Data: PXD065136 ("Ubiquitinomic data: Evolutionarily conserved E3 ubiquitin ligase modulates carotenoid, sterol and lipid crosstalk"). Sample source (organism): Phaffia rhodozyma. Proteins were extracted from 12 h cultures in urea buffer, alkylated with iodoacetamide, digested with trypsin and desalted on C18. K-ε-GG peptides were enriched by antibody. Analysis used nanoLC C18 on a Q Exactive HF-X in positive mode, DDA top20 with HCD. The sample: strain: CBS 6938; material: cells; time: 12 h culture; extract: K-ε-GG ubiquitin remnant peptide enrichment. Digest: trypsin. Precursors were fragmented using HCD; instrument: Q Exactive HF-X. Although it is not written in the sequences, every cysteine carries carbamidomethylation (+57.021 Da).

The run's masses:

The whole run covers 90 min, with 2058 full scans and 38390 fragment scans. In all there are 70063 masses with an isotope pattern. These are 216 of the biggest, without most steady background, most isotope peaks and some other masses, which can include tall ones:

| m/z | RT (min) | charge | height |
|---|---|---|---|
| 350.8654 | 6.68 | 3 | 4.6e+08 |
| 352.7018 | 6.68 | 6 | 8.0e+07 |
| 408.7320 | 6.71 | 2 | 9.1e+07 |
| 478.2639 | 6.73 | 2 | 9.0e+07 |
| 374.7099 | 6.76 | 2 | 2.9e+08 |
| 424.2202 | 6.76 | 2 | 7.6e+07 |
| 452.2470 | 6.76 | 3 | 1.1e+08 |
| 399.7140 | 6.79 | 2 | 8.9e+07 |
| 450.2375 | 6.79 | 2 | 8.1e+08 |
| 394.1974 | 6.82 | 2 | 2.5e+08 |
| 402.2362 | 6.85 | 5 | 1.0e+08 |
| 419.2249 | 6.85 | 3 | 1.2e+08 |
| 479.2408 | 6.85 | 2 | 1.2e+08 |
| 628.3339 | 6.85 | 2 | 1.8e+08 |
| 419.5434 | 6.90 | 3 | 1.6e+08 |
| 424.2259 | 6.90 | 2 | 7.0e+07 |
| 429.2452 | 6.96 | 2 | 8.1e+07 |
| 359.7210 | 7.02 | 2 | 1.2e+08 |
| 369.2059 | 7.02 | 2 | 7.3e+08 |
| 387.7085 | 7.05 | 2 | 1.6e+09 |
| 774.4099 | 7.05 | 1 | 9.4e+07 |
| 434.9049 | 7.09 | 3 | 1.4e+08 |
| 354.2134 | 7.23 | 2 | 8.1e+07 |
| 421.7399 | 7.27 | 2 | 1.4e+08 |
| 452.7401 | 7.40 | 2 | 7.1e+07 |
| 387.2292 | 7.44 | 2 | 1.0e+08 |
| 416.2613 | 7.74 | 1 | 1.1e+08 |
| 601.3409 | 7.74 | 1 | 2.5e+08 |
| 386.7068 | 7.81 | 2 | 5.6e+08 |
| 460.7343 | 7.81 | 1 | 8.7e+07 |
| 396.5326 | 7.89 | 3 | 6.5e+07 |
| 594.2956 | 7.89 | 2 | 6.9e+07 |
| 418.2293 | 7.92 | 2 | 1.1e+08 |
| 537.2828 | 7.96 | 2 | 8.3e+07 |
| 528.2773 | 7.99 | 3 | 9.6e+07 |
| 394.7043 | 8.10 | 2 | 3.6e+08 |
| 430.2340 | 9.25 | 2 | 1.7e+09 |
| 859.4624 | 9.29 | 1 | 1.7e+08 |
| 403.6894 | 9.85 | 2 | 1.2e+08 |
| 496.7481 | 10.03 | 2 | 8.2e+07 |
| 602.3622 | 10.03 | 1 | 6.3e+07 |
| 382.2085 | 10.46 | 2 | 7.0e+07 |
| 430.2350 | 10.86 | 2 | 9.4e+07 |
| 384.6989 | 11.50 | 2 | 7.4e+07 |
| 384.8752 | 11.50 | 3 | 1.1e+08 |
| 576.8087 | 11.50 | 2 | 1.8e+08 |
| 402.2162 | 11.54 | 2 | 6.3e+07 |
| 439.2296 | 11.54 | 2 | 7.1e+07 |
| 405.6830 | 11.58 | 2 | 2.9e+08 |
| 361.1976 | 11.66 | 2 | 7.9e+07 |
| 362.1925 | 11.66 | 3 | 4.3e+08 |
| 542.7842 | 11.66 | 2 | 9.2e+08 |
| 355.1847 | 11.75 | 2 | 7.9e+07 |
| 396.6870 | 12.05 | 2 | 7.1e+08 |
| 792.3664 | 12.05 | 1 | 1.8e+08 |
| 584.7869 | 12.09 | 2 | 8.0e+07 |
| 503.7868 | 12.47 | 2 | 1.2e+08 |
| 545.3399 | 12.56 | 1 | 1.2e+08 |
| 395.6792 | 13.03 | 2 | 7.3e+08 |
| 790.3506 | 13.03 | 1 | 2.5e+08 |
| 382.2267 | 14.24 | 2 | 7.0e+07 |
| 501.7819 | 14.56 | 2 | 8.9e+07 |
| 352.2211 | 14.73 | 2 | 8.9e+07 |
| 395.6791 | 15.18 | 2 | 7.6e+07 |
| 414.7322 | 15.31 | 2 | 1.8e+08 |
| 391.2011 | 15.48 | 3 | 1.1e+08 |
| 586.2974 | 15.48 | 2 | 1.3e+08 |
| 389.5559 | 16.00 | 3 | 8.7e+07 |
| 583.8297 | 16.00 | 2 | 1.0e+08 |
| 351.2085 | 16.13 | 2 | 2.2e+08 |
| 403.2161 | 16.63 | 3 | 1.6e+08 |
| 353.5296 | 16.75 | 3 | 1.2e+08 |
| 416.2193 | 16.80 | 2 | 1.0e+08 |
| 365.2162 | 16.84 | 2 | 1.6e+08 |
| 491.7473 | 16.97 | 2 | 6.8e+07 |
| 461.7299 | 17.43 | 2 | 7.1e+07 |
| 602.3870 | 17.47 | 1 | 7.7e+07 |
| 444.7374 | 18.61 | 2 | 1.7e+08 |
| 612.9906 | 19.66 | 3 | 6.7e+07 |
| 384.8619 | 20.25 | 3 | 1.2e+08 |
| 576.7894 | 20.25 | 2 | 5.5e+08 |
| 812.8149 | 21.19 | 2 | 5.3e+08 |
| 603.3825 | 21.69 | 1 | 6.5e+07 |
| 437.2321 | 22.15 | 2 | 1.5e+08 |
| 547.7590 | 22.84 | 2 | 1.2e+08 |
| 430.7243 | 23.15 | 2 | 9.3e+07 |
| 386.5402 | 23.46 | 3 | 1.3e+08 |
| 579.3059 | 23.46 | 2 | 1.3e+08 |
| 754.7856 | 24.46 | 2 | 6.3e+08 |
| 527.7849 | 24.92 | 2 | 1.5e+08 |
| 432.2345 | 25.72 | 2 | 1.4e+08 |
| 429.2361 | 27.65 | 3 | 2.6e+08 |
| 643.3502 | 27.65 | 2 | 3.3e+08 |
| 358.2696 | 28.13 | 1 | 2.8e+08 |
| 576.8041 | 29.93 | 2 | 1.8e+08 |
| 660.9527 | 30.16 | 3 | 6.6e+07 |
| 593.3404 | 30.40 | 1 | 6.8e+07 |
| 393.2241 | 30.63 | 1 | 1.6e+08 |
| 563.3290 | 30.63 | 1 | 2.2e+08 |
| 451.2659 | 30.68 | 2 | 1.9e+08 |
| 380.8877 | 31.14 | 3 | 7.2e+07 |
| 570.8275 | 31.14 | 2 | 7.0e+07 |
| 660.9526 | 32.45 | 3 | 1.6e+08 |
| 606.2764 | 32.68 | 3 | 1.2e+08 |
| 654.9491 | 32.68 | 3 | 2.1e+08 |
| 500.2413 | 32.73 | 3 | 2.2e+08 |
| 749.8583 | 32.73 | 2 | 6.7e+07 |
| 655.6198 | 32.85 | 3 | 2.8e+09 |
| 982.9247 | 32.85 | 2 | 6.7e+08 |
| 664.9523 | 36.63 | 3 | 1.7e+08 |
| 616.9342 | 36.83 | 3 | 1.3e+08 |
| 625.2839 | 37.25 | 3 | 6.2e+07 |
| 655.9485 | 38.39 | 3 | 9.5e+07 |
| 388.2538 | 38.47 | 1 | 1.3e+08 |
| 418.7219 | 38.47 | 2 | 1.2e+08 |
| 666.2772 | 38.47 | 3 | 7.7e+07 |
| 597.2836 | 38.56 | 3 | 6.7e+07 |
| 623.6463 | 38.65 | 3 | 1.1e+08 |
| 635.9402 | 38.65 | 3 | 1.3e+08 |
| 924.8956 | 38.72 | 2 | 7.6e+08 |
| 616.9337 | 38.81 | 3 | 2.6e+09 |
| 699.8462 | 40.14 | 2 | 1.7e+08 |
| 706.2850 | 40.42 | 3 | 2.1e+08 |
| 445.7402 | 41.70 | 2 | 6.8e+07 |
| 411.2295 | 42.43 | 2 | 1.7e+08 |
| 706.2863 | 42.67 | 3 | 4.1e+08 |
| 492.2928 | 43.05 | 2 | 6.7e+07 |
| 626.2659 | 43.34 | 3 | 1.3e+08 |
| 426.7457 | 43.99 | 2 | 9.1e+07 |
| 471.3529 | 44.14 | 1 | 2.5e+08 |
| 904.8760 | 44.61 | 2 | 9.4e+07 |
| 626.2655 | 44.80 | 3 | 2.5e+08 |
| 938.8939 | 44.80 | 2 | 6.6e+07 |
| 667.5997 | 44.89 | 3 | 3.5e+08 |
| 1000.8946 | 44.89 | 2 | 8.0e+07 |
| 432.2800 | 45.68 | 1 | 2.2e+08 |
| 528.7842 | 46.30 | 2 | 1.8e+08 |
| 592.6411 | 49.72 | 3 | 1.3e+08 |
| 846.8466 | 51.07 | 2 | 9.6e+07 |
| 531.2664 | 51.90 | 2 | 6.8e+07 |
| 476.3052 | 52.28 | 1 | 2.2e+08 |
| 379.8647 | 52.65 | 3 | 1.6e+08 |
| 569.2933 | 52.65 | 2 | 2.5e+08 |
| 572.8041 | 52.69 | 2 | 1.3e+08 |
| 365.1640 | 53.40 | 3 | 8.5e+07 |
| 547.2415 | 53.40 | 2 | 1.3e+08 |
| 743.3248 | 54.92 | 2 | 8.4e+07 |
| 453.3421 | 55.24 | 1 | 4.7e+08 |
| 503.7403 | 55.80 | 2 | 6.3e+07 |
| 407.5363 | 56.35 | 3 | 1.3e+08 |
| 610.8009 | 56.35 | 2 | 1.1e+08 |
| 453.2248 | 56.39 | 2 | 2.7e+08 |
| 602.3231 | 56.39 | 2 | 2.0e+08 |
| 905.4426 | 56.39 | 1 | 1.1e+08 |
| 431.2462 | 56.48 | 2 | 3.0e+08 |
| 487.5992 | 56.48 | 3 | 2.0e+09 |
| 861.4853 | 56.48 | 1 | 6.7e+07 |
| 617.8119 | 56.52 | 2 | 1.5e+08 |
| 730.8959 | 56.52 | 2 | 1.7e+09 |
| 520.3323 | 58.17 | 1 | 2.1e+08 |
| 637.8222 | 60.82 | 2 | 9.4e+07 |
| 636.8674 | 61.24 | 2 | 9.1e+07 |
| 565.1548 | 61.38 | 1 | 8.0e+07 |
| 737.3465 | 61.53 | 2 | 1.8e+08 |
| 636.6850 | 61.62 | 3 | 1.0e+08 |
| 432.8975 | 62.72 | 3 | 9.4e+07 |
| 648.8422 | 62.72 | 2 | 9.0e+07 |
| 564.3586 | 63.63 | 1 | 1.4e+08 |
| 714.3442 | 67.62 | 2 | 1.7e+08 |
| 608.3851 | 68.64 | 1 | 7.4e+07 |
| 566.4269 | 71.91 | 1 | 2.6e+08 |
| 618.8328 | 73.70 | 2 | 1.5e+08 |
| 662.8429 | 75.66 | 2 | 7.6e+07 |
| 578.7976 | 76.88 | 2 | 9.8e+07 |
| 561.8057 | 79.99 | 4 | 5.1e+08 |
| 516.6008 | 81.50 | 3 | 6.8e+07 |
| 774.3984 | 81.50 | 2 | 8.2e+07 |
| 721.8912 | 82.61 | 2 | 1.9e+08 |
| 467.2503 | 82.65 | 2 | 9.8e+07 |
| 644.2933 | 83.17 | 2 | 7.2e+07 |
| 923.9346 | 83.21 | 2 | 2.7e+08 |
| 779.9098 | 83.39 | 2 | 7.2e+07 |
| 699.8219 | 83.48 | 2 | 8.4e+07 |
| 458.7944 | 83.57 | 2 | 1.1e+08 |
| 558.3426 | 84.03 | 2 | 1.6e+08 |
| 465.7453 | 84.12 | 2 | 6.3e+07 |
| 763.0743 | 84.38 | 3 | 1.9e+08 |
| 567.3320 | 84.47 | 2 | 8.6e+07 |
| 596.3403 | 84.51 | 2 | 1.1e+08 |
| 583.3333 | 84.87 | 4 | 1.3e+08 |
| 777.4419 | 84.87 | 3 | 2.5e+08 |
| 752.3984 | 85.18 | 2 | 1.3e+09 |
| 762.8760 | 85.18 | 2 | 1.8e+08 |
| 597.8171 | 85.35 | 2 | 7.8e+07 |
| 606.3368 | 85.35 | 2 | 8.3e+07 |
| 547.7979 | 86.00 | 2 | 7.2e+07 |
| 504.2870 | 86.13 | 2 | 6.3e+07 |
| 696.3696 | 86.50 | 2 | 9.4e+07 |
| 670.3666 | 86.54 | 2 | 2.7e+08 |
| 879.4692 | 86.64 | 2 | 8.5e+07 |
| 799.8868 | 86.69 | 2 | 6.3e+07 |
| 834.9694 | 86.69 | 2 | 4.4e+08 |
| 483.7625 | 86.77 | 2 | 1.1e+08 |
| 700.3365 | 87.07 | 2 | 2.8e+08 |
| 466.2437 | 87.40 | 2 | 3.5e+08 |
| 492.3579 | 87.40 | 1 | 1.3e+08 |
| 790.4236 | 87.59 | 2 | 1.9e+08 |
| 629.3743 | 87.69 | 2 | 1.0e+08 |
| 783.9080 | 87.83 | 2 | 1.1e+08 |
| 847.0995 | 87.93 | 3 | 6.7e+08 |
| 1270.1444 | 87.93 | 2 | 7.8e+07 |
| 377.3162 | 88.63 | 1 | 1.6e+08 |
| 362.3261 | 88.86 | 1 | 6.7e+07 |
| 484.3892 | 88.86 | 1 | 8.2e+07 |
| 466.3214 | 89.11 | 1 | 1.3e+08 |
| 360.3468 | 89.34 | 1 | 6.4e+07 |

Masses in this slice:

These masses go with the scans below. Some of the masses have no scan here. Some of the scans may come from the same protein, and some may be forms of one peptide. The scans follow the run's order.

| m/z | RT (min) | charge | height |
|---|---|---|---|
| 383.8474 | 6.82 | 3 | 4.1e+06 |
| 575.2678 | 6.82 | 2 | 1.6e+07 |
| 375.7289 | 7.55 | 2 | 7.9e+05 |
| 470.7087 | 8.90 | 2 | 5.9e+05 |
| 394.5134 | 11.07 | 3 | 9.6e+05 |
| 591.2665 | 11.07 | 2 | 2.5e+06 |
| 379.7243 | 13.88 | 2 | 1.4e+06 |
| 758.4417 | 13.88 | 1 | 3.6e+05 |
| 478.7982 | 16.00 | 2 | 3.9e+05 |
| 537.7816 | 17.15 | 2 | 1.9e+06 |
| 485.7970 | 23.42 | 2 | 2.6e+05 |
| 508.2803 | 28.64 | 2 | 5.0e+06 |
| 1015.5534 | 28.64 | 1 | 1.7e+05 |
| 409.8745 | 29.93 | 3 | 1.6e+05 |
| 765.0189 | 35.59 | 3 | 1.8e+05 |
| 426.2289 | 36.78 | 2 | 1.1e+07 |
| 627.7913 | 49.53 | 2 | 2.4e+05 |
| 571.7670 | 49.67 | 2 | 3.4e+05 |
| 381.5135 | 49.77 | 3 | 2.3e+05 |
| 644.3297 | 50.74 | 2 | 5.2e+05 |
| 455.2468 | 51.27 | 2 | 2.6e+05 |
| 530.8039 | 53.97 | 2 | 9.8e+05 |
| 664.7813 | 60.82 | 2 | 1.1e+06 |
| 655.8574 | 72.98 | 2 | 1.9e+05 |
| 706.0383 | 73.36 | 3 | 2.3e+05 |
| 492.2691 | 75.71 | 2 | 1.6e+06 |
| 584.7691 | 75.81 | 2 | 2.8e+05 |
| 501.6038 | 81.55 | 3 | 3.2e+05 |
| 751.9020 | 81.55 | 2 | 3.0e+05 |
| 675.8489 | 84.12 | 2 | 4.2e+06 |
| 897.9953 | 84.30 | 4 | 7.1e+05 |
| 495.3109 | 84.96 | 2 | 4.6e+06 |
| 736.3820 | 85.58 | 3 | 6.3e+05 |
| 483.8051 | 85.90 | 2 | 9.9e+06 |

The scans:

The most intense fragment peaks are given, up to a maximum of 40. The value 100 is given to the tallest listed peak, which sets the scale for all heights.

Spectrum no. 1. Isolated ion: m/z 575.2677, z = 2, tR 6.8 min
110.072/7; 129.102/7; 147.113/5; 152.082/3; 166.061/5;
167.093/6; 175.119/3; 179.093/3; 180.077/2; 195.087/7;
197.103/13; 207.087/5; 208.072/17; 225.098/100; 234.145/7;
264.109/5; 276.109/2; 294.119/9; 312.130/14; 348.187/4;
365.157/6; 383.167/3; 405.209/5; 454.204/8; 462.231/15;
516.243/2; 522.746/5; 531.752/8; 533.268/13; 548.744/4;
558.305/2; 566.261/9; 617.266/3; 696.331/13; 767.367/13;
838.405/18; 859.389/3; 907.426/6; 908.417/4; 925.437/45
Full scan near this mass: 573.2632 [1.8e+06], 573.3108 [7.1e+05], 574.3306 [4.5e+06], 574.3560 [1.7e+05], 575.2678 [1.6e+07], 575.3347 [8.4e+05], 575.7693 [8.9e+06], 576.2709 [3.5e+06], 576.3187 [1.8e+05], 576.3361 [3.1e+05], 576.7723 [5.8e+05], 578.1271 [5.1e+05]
Peptide matches:
1. SHSAAYAGGNSK: 99%
Annotation:
m/z 110.072: immonium H
m/z 129.102: y1-H2O
m/z 147.113: y1
m/z 197.103: a2
m/z 207.087: b2-H2O
m/z 225.098: b2
m/z 234.145: y2
m/z 294.119: b3-H2O
m/z 312.130: b3
m/z 348.187: y3
m/z 365.157: b4-H2O
m/z 383.167: b4
m/z 405.209: y4
m/z 454.204: b5
m/z 462.231: y5
m/z 516.243: y6-NH3
m/z 522.746: y11-H2O++
m/z 531.752: y11++
m/z 533.268: y6
m/z 566.261: precursor-H2O++
m/z 617.266: b6
m/z 696.331: y7
m/z 767.367: y8
m/z 838.405: y9
m/z 907.426: y10-H2O
m/z 908.417: y10-NH3
m/z 925.437: y10

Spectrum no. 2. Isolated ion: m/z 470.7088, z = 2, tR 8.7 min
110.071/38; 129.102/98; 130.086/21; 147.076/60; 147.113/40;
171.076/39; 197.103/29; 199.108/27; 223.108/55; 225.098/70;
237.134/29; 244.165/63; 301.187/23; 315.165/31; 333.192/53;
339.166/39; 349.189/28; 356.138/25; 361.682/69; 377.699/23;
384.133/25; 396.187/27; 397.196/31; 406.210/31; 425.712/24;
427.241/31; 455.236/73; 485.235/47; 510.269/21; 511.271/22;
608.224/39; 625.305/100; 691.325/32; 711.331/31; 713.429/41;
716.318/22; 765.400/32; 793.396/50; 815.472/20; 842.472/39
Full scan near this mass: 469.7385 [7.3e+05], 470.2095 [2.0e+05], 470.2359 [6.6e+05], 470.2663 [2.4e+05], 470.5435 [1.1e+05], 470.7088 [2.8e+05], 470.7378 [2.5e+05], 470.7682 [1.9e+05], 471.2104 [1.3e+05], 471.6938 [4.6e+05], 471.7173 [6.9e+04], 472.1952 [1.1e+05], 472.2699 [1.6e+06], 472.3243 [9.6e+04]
Peptide matches:
1. SHMHDWK: 95%
Annotation:
m/z 110.071: immonium H
m/z 129.102: y1-H2O
m/z 130.086: y1-NH3
m/z 147.113: y1
m/z 197.103: a2
m/z 225.098: b2
m/z 333.192: y2
m/z 356.138: b3
m/z 384.133: int MHD
m/z 608.224: b5
m/z 716.318: y5

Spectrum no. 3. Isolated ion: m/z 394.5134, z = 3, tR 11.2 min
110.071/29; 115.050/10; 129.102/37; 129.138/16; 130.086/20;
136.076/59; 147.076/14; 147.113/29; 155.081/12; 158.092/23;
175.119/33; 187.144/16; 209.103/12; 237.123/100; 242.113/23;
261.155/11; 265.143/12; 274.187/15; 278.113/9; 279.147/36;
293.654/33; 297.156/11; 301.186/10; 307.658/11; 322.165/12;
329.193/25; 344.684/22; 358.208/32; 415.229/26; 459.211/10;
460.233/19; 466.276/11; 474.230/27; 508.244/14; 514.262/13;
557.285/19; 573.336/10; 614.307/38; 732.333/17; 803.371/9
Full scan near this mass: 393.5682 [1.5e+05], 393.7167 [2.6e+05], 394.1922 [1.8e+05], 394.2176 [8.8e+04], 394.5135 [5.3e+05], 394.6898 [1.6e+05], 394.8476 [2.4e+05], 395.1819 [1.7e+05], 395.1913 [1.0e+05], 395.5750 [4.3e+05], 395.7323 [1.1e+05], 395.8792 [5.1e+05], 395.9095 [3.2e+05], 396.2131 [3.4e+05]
Peptide matches:
1. TYNASHTMEK: 99%
Annotation:
m/z 110.071: immonium H
m/z 129.102: y1-H2O
m/z 130.086: y1-NH3
m/z 136.076: immonium Y
m/z 147.113: y1
m/z 237.123: a2
m/z 459.211: y8++
m/z 508.244: y4
m/z 732.333: y6
m/z 803.371: y7

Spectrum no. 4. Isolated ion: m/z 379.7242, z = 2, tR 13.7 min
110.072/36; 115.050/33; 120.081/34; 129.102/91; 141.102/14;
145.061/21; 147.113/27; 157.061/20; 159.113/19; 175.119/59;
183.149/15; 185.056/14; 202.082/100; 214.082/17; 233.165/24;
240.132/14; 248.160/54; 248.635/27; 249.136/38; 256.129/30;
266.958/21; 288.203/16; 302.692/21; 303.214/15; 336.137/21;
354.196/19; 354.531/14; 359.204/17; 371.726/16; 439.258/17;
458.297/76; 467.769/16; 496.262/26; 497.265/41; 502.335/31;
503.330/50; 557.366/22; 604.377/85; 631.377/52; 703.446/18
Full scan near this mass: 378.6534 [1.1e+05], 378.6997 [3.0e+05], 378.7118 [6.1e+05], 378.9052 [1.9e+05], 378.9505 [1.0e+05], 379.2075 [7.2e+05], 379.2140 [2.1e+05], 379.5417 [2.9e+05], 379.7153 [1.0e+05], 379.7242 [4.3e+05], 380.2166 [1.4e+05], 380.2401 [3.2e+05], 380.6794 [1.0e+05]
Peptide matches:
1. SNVPITK: 95%
Annotation:
m/z 129.102: y1-H2O
m/z 147.113: y1
m/z 185.056: b2-NH3
m/z 202.082: b2
m/z 248.160: y2
m/z 458.297: y4
m/z 557.366: y5

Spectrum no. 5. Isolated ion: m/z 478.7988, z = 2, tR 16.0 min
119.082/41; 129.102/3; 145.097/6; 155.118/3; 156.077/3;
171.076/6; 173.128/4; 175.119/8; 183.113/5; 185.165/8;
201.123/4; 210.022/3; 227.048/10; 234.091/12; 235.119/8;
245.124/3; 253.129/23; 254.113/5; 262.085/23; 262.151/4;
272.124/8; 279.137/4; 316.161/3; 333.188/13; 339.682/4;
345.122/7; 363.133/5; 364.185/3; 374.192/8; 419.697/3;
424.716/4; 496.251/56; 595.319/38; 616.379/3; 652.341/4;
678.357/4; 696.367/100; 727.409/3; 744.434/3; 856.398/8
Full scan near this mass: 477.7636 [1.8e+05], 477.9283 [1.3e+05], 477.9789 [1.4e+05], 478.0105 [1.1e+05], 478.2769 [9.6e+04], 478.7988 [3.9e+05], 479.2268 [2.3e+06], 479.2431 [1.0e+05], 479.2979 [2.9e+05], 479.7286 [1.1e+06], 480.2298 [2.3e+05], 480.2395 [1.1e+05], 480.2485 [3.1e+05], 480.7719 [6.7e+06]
Peptide matches:
1. LVQLNK(gg)K: 80%
2. LVQLNKK(gg): 10%
The site of the modification is ambiguous.
Annotation under the best match:
m/z 129.102: y1-H2O
m/z 185.165: a2
m/z 616.379: y4
m/z 727.409: y5-NH3
m/z 744.434: y5
Likely interfering peptide: TCTVYASR, 2+, precursor 479.23. Ions: y1 175.119, b2 262.085, y2 262.151, y3 333.188, b3 363.133, y4 496.251, y5 595.319, y6 696.367, y7 856.398

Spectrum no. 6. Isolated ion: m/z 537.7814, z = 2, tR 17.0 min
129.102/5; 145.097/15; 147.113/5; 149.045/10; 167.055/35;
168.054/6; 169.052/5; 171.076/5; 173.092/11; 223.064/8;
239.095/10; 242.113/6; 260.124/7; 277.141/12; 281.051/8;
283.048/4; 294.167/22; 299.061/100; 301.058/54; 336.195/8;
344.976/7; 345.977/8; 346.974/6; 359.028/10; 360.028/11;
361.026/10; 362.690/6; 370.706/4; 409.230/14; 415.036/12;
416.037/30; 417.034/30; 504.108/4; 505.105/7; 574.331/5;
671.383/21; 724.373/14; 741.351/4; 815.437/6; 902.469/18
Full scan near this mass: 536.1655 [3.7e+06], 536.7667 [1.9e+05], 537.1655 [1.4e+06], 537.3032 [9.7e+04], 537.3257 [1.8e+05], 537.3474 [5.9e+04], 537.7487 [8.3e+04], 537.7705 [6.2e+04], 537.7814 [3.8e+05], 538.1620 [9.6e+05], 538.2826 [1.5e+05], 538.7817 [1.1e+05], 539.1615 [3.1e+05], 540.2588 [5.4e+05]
Peptide matches:
1. TASGSPSAQLR: 90%
Annotation:
m/z 145.097: a2
m/z 173.092: b2
m/z 242.113: b3-H2O
m/z 260.124: b3
m/z 336.195: y6++
m/z 370.706: y7-H2O++
m/z 574.331: y5
m/z 671.383: y6
m/z 815.437: y8
m/z 902.469: y9

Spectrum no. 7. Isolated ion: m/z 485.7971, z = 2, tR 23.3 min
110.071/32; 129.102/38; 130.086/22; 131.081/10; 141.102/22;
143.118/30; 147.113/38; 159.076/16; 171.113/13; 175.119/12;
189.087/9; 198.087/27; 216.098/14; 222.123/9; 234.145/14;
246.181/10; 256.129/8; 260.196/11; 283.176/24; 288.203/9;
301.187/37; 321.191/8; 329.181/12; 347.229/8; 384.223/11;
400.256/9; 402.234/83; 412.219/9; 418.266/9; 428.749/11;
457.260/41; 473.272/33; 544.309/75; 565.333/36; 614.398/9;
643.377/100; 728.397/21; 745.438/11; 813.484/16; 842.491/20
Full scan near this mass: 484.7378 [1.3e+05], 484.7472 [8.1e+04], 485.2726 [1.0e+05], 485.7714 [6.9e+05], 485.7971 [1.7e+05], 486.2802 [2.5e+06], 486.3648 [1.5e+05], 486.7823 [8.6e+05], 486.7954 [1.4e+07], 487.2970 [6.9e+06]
Peptide matches:
1. KPMAVVVAR: 90%
Annotation:
m/z 175.119: y1
m/z 614.398: y6
m/z 745.438: y7
m/z 842.491: y8
Likely interfering peptide: GTGIVAAPASK, 2+, precursor 486.28. Ions: y1 147.113, b2 159.076, b3 216.098, y2 234.145, b4 329.181, y4 402.234, y5 473.272, y6 544.309, y7 643.377, y9 813.484

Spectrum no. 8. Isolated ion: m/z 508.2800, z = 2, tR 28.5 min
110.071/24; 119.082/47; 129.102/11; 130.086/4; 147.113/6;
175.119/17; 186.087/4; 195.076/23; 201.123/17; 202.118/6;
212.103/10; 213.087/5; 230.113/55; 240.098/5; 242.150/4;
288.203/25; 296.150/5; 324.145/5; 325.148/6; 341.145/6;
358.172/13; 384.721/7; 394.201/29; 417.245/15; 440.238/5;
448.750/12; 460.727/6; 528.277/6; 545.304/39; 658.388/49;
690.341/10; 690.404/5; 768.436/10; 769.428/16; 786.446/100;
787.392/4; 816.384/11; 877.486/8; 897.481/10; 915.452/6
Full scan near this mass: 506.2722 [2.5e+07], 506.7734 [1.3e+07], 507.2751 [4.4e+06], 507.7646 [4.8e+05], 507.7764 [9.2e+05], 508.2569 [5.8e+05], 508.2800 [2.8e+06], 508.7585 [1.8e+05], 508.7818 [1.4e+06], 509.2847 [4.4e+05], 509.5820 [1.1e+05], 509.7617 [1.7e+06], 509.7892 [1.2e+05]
Peptide matches:
1. TQQIQELR: 99%
Annotation:
m/z 175.119: y1
m/z 202.118: a2
m/z 212.103: b2-H2O
m/z 213.087: b2-NH3
m/z 230.113: b2
m/z 242.150: int QI
m/z 288.203: y2
m/z 341.145: b3-NH3
m/z 358.172: b3
m/z 384.721: y6-H2O++
m/z 417.245: y3
m/z 448.750: y7-H2O++
m/z 528.277: y4-NH3
m/z 545.304: y4
m/z 658.388: y5
m/z 768.436: y6-H2O
m/z 786.446: y6
m/z 897.481: y7-NH3

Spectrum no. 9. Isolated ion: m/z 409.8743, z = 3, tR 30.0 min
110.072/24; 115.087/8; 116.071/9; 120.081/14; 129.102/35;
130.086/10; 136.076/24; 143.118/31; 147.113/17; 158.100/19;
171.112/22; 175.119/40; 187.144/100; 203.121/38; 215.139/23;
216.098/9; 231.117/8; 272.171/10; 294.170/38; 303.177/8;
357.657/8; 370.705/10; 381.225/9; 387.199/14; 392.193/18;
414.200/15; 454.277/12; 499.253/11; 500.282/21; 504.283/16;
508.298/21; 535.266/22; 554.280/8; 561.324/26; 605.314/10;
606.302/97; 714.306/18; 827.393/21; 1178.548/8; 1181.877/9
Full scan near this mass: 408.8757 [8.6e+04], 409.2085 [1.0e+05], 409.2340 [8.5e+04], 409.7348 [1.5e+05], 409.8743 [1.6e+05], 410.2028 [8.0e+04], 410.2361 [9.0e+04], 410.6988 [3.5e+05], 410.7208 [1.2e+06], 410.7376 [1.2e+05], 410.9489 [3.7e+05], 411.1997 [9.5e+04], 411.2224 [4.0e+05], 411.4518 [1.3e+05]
Peptide matches:
1. MVAVLCNHQR: 99%
Annotation:
m/z 110.072: immonium H
m/z 175.119: y1
m/z 203.121: a2
m/z 231.117: b2
m/z 303.177: y2
m/z 357.657: y5++
m/z 414.200: y6++
m/z 499.253: y8++
m/z 554.280: y4
m/z 714.306: y5
m/z 827.393: y6

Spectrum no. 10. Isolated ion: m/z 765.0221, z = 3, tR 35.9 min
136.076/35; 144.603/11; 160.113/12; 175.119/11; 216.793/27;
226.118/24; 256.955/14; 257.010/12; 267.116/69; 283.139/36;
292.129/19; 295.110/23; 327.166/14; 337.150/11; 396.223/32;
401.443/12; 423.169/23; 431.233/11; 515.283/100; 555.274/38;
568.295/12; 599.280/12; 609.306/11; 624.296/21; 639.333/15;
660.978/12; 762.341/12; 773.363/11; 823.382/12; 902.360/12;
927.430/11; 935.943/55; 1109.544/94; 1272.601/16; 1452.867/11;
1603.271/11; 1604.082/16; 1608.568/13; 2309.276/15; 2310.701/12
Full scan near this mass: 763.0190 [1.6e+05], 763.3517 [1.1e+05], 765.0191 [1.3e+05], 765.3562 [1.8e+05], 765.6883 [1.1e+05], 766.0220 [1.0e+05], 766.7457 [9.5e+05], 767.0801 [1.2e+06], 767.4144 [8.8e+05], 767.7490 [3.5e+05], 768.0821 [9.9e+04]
Peptide matches:
1. MYQPQTSNAYPSSAQAHQQR: 90%
Annotation:
m/z 136.076: immonium Y
m/z 175.119: y1
m/z 226.118: int QP
m/z 267.116: a2
m/z 292.129: int YQ
m/z 295.110: b2
m/z 327.166: int PQT
m/z 423.169: b3
m/z 431.233: y3
m/z 555.274: y10++
m/z 568.295: y4
m/z 599.280: int PQTSNA
m/z 624.296: y17+++
m/z 639.333: y5
m/z 823.382: y15++
m/z 927.430: y17-NH3++
m/z 935.943: y17++
m/z 1109.544: y10
m/z 1272.601: y11

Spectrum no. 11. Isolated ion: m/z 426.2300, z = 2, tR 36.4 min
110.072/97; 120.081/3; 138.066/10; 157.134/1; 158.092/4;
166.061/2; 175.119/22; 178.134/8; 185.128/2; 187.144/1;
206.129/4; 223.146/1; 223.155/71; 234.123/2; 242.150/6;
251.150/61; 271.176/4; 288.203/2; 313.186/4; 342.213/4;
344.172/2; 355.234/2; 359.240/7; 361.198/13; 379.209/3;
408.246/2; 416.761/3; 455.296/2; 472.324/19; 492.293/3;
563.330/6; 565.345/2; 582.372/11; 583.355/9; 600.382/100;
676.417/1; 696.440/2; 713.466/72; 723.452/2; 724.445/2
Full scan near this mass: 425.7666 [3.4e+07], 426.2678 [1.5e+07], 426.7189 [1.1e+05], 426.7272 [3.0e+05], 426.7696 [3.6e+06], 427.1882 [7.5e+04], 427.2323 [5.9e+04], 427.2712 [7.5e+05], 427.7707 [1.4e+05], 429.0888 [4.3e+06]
Peptide matches: not identified

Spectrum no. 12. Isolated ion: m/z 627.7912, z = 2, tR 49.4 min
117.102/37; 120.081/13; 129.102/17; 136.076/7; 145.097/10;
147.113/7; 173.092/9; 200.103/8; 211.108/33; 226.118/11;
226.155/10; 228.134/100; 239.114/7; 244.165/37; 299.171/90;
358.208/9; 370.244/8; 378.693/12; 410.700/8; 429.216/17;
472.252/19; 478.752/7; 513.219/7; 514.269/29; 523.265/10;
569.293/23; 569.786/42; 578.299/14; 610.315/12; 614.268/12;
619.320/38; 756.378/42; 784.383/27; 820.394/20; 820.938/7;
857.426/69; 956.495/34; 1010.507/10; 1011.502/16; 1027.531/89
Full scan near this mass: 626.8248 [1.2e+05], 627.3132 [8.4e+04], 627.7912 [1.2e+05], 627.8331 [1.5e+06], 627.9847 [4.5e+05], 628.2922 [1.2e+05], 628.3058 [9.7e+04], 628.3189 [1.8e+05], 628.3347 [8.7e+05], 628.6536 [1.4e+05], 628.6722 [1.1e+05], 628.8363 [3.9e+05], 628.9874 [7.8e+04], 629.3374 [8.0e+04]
Peptide matches:
1. TAFDPYAQADR: 30%
Annotation:
m/z 120.081: immonium F
m/z 136.076: immonium Y
m/z 145.097: a2
m/z 173.092: b2
m/z 410.700: y7++
m/z 820.394: y7

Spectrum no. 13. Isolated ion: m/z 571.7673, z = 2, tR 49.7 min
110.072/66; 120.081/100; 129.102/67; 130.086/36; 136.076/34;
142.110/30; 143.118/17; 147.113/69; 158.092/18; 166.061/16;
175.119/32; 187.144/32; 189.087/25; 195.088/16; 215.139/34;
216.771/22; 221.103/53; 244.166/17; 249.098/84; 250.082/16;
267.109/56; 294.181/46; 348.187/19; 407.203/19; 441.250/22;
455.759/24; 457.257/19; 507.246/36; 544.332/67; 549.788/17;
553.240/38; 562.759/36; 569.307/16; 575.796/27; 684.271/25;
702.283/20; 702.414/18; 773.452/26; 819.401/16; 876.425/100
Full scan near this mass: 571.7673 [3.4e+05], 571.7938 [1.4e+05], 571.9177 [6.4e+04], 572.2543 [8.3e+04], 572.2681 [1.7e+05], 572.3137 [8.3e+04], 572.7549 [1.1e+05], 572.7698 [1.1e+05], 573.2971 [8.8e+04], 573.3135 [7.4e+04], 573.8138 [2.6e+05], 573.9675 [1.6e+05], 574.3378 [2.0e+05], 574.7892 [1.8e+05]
Peptide matches:
1. EHGSYGAFFK: 99%
Annotation:
m/z 110.072: immonium H
m/z 120.081: immonium F
m/z 129.102: y1-H2O
m/z 130.086: y1-NH3
m/z 136.076: immonium Y
m/z 147.113: y1
m/z 195.088: int HG
m/z 249.098: b2-H2O
m/z 267.109: b2
m/z 294.181: y2
m/z 441.250: y3
m/z 507.246: y9++
m/z 562.759: precursor-H2O++
m/z 569.307: y5
m/z 684.271: b7-H2O
m/z 702.283: b7
m/z 819.401: y7
m/z 876.425: y8

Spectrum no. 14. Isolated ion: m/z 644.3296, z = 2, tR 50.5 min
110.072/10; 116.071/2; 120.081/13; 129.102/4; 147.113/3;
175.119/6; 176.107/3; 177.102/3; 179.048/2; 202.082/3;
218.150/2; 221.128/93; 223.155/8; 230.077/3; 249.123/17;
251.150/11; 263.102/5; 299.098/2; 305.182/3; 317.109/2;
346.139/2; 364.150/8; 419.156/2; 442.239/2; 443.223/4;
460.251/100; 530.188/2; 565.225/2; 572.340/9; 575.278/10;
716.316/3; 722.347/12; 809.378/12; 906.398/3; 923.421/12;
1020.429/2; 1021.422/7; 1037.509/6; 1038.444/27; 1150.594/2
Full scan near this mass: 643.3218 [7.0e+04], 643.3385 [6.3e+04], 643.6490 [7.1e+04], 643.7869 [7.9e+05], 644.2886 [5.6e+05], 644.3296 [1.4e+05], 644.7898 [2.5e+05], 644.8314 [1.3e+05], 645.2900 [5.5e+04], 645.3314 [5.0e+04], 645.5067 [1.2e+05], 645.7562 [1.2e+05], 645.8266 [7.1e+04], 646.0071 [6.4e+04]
Peptide matches:
1. HLGNYMPGLSAK: 90%
Annotation:
m/z 110.072: immonium H
m/z 129.102: y1-H2O
m/z 147.113: y1
m/z 218.150: y2
m/z 223.155: a2
m/z 251.150: b2
m/z 305.182: y3
m/z 572.340: y6
m/z 716.316: b6
m/z 1037.509: y10
m/z 1150.594: y11
Likely interfering peptide: TFDNSFDPSTR, 2+, precursor 643.79. Ions: y1 175.119, b2 249.123, b3 364.150, y4 460.251, b5 565.225, y5 575.278, y6 722.347, y7 809.378, y8 923.421, y9 1038.444

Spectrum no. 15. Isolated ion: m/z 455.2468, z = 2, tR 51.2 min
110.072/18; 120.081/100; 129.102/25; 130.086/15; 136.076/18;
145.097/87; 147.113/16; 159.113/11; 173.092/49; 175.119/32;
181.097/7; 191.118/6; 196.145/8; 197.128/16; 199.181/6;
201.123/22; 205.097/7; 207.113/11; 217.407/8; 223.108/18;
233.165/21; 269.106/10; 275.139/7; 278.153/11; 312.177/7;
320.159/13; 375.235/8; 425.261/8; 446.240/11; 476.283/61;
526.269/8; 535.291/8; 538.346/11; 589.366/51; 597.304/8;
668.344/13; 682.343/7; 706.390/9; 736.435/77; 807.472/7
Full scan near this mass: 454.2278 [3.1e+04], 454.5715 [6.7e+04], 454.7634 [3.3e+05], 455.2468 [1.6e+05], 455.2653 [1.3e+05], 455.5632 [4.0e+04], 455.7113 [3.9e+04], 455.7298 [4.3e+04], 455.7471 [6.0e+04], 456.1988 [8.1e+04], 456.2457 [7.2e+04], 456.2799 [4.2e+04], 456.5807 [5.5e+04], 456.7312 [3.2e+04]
Peptide matches:
1. QLAATFMK: 99%
Annotation:
m/z 120.081: immonium F
m/z 129.102: y1-H2O
m/z 130.086: y1-NH3
m/z 147.113: y1
m/z 278.153: y2
m/z 320.159: int ATF
m/z 446.240: precursor-H2O++
m/z 526.269: y4
m/z 597.304: y5
m/z 668.344: y6

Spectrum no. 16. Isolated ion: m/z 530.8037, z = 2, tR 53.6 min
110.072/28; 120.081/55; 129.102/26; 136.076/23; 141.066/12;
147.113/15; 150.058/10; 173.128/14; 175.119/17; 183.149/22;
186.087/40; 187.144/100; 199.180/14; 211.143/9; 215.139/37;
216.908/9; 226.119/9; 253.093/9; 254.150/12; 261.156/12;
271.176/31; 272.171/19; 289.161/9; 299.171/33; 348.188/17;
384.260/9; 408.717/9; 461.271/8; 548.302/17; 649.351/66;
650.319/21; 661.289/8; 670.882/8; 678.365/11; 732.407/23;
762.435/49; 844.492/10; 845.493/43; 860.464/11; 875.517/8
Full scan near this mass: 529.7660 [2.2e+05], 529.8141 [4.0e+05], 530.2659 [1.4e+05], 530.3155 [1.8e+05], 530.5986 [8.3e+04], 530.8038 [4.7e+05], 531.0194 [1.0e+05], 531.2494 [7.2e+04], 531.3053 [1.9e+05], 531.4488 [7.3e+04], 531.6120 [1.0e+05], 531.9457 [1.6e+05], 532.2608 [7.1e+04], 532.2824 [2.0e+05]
Peptide matches:
1. GGALLTSLSNK: 99%
Annotation:
m/z 129.102: y1-H2O
m/z 147.113: y1
m/z 186.087: b3
m/z 261.156: y2
m/z 271.176: a4
m/z 299.171: b4
m/z 348.188: y3
m/z 461.271: y4
m/z 548.302: y5
m/z 649.351: y6
m/z 762.435: y7
m/z 875.517: y8

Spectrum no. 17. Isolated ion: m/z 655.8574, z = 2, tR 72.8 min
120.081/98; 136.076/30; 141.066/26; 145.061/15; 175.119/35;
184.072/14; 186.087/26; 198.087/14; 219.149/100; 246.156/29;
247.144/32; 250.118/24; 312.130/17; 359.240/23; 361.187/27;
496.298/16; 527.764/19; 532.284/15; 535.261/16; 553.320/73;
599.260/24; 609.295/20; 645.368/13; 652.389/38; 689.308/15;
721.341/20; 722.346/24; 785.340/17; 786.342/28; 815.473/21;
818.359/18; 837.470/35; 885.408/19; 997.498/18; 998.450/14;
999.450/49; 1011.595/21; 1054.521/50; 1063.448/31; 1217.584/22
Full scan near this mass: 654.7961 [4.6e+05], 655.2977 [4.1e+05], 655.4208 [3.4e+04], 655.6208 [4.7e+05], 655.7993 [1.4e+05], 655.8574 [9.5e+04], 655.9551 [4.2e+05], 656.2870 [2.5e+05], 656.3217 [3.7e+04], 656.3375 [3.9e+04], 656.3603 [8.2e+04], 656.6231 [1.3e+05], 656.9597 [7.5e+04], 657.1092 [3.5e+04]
Peptide matches:
1. SPDPVAVLGSVNR: 90%
Annotation:
m/z 175.119: y1
m/z 532.284: y5
m/z 645.368: y6
m/z 815.473: y8
m/z 1011.595: y10
Likely interfering peptide: GGAGSGGGSCYGCGQVGHLAR, 3+, precursor 655.62. Ions: b3 186.087, y2 246.156, y3 359.240, y4 496.298, y5 553.320, y6 652.389, y8 837.470, y9 997.498, y10 1054.521, y11 1217.584

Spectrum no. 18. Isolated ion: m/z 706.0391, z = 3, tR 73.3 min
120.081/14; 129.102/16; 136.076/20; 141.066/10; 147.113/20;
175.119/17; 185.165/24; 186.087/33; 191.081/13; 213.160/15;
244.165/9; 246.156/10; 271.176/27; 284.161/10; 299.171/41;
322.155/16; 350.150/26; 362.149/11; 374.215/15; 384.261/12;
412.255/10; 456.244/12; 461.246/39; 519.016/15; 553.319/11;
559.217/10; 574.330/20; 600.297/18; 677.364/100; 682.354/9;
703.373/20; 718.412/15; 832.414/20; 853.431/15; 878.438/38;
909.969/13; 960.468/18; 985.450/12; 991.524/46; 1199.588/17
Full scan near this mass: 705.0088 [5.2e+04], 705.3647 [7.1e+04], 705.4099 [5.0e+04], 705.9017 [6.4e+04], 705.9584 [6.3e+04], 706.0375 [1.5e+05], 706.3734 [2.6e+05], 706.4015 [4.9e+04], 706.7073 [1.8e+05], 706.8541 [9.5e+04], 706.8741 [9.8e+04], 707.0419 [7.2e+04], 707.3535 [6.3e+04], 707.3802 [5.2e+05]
Peptide matches:
1. GGALLTSLSNK(gg)QEEISGAAR: 99%
Annotation:
m/z 175.119: y1
m/z 186.087: b3
m/z 246.156: y2
m/z 271.176: a4
m/z 299.171: b4
m/z 374.215: y4
m/z 384.261: a5
m/z 412.255: b5
m/z 461.246: y5
m/z 574.330: y6
m/z 703.373: y7
m/z 832.414: y8
m/z 960.468: y9

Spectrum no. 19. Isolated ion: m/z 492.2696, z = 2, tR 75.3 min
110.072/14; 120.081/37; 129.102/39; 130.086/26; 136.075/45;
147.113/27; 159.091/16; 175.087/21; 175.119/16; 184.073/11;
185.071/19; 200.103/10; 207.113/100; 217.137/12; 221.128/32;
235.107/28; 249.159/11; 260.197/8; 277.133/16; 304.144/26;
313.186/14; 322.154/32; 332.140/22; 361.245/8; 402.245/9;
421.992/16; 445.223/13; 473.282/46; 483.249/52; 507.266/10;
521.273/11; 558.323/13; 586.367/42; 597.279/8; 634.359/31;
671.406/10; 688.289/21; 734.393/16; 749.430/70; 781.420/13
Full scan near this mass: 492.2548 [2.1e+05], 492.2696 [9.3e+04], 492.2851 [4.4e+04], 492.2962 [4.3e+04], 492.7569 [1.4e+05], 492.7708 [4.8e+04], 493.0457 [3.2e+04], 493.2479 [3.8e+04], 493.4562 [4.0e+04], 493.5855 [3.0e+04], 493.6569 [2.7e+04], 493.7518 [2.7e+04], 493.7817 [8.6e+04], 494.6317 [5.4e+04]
Peptide matches:
1. SFYLANLR: 99%
Annotation:
m/z 120.081: immonium F
m/z 136.075: immonium Y
m/z 175.119: y1
m/z 207.113: a2
m/z 235.107: b2
m/z 402.245: y3
m/z 473.282: y4
m/z 586.367: y5
m/z 749.430: y6

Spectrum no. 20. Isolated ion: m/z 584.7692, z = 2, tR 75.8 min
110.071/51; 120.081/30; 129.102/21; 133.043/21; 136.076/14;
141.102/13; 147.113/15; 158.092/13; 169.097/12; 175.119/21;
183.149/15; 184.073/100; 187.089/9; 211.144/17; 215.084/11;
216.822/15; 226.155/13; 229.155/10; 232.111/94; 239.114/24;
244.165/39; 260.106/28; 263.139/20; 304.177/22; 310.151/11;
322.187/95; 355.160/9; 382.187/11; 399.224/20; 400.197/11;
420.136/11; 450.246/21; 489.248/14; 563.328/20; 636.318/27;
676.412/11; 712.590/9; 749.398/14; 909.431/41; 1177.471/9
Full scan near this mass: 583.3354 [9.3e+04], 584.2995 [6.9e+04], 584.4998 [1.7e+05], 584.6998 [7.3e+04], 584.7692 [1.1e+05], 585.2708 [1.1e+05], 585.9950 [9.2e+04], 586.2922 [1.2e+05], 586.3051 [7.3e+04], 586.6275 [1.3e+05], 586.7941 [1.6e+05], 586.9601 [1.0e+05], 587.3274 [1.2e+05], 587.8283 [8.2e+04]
Peptide matches:
1. CVCLFGGMPK: 99%
Annotation:
m/z 120.081: immonium F
m/z 129.102: y1-H2O
m/z 133.043: a1
m/z 147.113: y1
m/z 226.155: y2-H2O
m/z 232.111: a2
m/z 244.165: y2
m/z 260.106: b2
m/z 310.151: y6-NH3++
m/z 420.136: b3
m/z 489.248: y5
m/z 636.318: y6
m/z 749.398: y7
m/z 909.431: y8

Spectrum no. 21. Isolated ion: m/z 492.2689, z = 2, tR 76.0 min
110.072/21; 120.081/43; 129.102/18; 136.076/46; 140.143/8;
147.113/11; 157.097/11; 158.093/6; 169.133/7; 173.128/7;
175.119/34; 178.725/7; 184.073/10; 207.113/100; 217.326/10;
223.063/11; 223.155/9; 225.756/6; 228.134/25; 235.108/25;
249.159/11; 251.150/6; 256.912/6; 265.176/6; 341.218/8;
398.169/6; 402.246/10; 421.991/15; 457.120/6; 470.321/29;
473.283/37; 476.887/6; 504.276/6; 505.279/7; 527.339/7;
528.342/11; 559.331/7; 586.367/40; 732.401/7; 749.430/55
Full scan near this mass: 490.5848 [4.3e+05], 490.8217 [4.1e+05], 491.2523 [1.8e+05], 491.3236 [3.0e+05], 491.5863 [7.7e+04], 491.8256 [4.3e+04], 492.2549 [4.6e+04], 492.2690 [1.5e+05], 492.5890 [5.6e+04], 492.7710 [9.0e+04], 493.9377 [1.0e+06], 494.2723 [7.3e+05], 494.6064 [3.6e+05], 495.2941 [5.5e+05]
The same precursor as scan 19. Shared peaks include scan 19's b2, y1, y3, y4, y5 and y6.
Peptide matches:
1. SFYLANLR: 99%
Annotation:
m/z 120.081: immonium F
m/z 136.076: immonium Y
m/z 158.093: y1-NH3
m/z 175.119: y1
m/z 207.113: a2
m/z 228.134: int NL
m/z 235.108: b2
m/z 398.169: b3
m/z 402.246: y3
m/z 473.283: y4
m/z 586.367: y5
m/z 732.401: y6-NH3
m/z 749.430: y6

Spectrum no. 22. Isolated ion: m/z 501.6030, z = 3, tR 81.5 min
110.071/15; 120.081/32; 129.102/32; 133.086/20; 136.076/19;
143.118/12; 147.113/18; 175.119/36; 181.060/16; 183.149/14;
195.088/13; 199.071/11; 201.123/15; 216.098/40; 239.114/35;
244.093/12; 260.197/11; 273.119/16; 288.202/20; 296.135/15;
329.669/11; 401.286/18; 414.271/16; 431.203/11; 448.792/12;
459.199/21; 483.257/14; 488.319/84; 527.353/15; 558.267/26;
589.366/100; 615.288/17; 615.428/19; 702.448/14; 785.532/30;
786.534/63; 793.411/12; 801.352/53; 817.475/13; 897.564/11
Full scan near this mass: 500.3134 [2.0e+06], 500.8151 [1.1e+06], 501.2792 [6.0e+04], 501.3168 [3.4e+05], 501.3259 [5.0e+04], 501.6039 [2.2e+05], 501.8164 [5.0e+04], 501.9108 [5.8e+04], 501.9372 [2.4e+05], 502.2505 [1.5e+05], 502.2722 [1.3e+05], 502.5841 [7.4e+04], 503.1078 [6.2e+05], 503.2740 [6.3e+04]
Peptide matches:
1. THGYVGADLTSLIR: 99%
Annotation:
m/z 110.071: immonium H
m/z 136.076: immonium Y
m/z 175.119: y1
m/z 195.088: int HG
m/z 201.123: int SL
m/z 239.114: b2
m/z 244.093: int GAD
m/z 288.202: y2
m/z 296.135: b3
m/z 401.286: y3
m/z 431.203: a4
m/z 459.199: b4
m/z 488.319: y4
m/z 558.267: b5
m/z 589.366: y5
m/z 615.288: b6
m/z 702.448: y6
m/z 801.352: b8
m/z 817.475: y7

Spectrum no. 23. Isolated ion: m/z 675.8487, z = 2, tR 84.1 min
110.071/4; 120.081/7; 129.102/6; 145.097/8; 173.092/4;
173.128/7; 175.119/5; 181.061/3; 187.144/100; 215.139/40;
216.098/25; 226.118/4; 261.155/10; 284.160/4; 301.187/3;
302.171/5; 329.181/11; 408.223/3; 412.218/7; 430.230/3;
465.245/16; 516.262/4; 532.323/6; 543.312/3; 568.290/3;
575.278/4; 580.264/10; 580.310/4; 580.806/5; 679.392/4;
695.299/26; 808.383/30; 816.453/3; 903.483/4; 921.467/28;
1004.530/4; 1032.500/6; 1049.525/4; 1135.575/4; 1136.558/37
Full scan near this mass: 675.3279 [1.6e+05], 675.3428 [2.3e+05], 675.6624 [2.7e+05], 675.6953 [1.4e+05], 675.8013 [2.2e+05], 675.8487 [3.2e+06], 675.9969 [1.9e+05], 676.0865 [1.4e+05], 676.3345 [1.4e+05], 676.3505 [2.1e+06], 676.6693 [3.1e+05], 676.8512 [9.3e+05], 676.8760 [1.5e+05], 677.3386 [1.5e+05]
Peptide matches:
1. TLSQLIDDGFNK: 99%
Annotation:
m/z 120.081: immonium F
m/z 129.102: y1-H2O
m/z 187.144: a2
m/z 215.139: b2
m/z 216.098: int SQ
m/z 261.155: y2
m/z 284.160: b3-H2O
m/z 302.171: b3
m/z 329.181: int LSQ
m/z 408.223: y3
m/z 412.218: b4-H2O
m/z 430.230: b4
m/z 465.245: y4
m/z 516.262: y9-H2O++
m/z 543.312: b5
m/z 695.299: y6
m/z 808.383: y7
m/z 921.467: y8
m/z 1032.500: y9-NH3
m/z 1049.525: y9
m/z 1136.558: y10

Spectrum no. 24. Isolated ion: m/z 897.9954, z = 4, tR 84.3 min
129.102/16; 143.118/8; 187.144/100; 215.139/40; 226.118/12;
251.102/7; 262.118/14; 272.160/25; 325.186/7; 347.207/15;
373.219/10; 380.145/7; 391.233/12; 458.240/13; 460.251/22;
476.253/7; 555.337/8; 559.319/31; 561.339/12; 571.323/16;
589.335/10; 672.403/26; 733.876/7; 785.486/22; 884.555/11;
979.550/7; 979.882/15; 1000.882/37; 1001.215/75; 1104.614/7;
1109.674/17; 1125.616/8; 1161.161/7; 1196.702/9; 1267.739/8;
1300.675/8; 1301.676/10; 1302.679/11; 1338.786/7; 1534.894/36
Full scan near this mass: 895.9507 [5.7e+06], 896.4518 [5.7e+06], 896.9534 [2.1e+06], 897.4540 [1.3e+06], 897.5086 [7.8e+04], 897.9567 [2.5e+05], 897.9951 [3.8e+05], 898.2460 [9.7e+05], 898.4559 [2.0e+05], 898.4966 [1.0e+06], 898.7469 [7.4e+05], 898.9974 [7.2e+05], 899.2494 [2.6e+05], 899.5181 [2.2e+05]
Peptide matches:
1. TLGFGIPAM(ox)QHVIATAASSGKPVAASPQVLIVSPTR: 90%
Annotation:
m/z 187.144: a2
m/z 215.139: b2
m/z 226.118: int PQ
m/z 262.118: int GFG
m/z 272.160: b3
m/z 325.186: int PQV
m/z 373.219: y3
m/z 458.240: b5-H2O
m/z 460.251: y4
m/z 476.253: b5
m/z 555.337: y10++
m/z 559.319: y5
m/z 561.339: a6
m/z 571.323: b6-H2O
m/z 589.335: b6
m/z 672.403: y6
m/z 785.486: y7
m/z 884.555: y8
m/z 1000.882: y30+++
m/z 1001.215: y30+++ isotope
m/z 1104.614: y23++
m/z 1109.674: y10
m/z 1125.616: y34+++
m/z 1161.161: y24++
m/z 1196.702: y11
m/z 1267.739: y12
m/z 1534.894: y15

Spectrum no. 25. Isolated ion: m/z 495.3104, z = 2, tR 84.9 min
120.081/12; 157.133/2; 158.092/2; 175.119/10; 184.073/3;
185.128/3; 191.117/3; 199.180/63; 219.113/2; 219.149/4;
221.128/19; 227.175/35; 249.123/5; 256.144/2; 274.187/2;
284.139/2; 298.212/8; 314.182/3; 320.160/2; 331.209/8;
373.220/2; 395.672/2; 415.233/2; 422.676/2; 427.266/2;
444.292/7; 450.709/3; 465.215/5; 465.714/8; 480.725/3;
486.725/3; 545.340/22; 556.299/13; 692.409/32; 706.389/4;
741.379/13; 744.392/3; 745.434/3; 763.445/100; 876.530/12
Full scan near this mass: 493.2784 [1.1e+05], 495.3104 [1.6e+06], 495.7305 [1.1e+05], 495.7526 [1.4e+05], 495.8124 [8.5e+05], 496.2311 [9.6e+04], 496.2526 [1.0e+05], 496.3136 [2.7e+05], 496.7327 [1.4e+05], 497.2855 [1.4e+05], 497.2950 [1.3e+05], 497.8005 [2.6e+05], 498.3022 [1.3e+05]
Peptide matches: unknown

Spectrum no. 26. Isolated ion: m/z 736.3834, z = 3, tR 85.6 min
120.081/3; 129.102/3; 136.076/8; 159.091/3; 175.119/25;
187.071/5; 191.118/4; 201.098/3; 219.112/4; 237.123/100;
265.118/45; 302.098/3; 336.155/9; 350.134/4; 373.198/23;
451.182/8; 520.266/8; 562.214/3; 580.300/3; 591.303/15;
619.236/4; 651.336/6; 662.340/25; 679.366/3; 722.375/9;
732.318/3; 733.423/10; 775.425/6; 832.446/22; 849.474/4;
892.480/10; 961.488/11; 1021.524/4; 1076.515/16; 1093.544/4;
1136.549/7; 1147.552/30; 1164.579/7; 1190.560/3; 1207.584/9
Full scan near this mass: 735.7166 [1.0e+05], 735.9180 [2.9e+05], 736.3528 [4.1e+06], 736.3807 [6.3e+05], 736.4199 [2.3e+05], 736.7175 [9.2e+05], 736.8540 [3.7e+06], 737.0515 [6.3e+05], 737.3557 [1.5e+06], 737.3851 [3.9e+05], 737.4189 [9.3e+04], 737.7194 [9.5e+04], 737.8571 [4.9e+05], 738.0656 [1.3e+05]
Peptide matches:
1. AFSKPTPIQACSWPALFTGK: 60%
Annotation:
m/z 120.081: immonium F
m/z 129.102: y1-H2O
m/z 159.091: immonium W
m/z 191.118: a2
m/z 219.112: b2
m/z 733.423: y7

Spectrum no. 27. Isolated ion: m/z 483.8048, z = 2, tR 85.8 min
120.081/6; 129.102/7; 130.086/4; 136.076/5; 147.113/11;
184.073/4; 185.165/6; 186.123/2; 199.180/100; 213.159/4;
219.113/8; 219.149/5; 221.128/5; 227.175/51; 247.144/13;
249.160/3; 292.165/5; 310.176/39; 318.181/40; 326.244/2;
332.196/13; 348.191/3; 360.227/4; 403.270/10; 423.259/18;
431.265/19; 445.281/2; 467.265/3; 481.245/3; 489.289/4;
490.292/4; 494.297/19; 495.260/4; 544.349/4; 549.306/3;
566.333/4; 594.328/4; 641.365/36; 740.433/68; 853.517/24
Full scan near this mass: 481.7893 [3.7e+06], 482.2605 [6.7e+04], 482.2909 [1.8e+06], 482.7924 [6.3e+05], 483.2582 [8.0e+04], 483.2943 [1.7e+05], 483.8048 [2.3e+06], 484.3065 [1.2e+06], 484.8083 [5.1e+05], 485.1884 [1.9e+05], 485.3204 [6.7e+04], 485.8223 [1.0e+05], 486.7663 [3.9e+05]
Peptide matches:
1. ILVFALYK: 99%
Annotation:
m/z 120.081: immonium F
m/z 129.102: y1-H2O
m/z 130.086: y1-NH3
m/z 136.076: immonium Y
m/z 147.113: y1
m/z 185.165: int LV-CO
m/z 199.180: a2
m/z 213.159: int LV
m/z 219.113: int FA
m/z 219.149: int VF-CO
m/z 227.175: b2
m/z 247.144: int VF
m/z 292.165: y2-H2O
m/z 310.176: y2
m/z 318.181: int VFA
m/z 326.244: b3
m/z 332.196: int FAL
m/z 348.191: int ALY
m/z 360.227: int LVF
m/z 423.259: y3
m/z 431.265: int LVFA
m/z 494.297: y4
m/z 495.260: int FALY
m/z 544.349: b5
m/z 641.365: y5
m/z 740.433: y6
m/z 853.517: y7

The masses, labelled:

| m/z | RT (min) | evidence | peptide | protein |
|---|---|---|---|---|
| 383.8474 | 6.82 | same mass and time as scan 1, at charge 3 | SHSAAYAGGNSK | RNA helicase (A0A0F7SV88) |
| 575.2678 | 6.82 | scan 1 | SHSAAYAGGNSK | RNA helicase (A0A0F7SV88) |
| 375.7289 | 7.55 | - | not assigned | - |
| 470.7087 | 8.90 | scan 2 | SHMHDWK | -domain-containing protein (A0A0F7STP6) |
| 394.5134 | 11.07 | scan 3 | TYNASHTMEK | DNA topoisomerase I (A0A0F7SHA4) |
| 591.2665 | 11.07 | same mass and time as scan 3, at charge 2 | TYNASHTMEK | DNA topoisomerase I (A0A0F7SHA4) |
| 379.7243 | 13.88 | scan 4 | SNVPITK | -domain-containing protein (A0A0F7STP6) |
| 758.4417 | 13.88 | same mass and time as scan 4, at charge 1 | SNVPITK | -domain-containing protein (A0A0F7STP6) |
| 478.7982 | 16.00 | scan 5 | LVQLNK(gg)K (site uncertain) | -domain-containing protein (A0A0F7STP6) |
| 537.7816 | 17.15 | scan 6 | TASGSPSAQLR | Uncharacterized protein (A0A0F7SL19) |
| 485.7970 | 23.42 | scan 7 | KPMAVVVAR | -domain-containing protein (A0A0F7STP6) |
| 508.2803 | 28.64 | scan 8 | TQQIQELR | RNA helicase (A0A0F7SV88) |
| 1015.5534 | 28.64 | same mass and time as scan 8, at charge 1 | TQQIQELR | RNA helicase (A0A0F7SV88) |
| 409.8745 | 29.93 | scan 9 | MVAVLCNHQR | DNA topoisomerase I (A0A0F7SHA4) |
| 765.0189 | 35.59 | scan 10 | MYQPQTSNAYPSSAQAHQQR | Uncharacterized protein (A0A0F7SL19) |
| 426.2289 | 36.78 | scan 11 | not assigned | - |
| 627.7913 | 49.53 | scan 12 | TAFDPYAQADR (only a guess) | Uncharacterized protein (A0A0F7SL19), if the peptide is right |
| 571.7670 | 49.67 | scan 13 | EHGSYGAFFK | RNA helicase (A0A0F7SV88) |
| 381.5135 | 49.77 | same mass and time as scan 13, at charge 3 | EHGSYGAFFK | RNA helicase (A0A0F7SV88) |
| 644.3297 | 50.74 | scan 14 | HLGNYMPGLSAK | DNA topoisomerase I (A0A0F7SHA4) |
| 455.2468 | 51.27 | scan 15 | QLAATFMK | RNA helicase (A0A0F7SV88) |
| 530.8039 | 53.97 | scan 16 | GGALLTSLSNK | -domain-containing protein (A0A0F7STP6) |
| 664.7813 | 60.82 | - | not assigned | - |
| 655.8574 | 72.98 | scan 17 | SPDPVAVLGSVNR | -domain-containing protein (A0A0F7STP6) |
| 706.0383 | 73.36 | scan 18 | GGALLTSLSNK(gg)QEEISGAAR | -domain-containing protein (A0A0F7STP6) |
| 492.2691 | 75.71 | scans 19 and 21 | SFYLANLR | Uncharacterized protein (A0A0F7SL19) |
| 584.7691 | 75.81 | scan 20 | CVCLFGGMPK | RNA helicase (A0A0F7SV88) |
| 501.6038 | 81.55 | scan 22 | THGYVGADLTSLIR | AAA-type ATPase (A0A0F7SMW7) |
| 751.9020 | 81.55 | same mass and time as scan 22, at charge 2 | THGYVGADLTSLIR | AAA-type ATPase (A0A0F7SMW7) |
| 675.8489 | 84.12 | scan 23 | TLSQLIDDGFNK | -domain-containing protein (A0A0F7STP6) |
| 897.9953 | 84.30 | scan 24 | TLGFGIPAM(ox)QHVIATAASSGKPVAASPQVLIVSPTR | RNA helicase (A0A0F7SV88) |
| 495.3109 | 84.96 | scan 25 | not assigned | - |
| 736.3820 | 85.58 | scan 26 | AFSKPTPIQACSWPALFTGK (uncertain) | RNA helicase (A0A0F7SV88), if the peptide is right |
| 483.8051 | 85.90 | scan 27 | ILVFALYK | RNA helicase (A0A0F7SV88) |

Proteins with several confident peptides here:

- Scans 1, 8, 13, 15, 20, 24 and 27: 7 peptides of RNA helicase (A0A0F7SV88, Phaffia rhodozyma). These scans cover residues 220-255, 276-293, 368-375, 416-427, 432-439 and 572-581 of its 595 residues. Scan 26 may belong here too.
- Scans 2, 4, 5, 7, 16, 17, 18 and 23: 8 peptides of -domain-containing protein (A0A0F7STP6, Phaffia rhodozyma). These scans cover residues 559-565, 631-637, 799-811, 1112-1131, 1245-1256, 1279-1285 and 1360-1368 of its 1417 residues.
- Scans 3, 9 and 14: 3 peptides of DNA topoisomerase I (A0A0F7SHA4, Phaffia rhodozyma). These scans cover residues 692-703, 707-716 and 741-750 of its 956 residues.
- Scans 6, 10, 19 and 21: 3 peptides of Uncharacterized protein (A0A0F7SL19, Phaffia rhodozyma). These scans cover residues 25-43 and 288-307 of its 573 residues. Scan 12 may belong here too.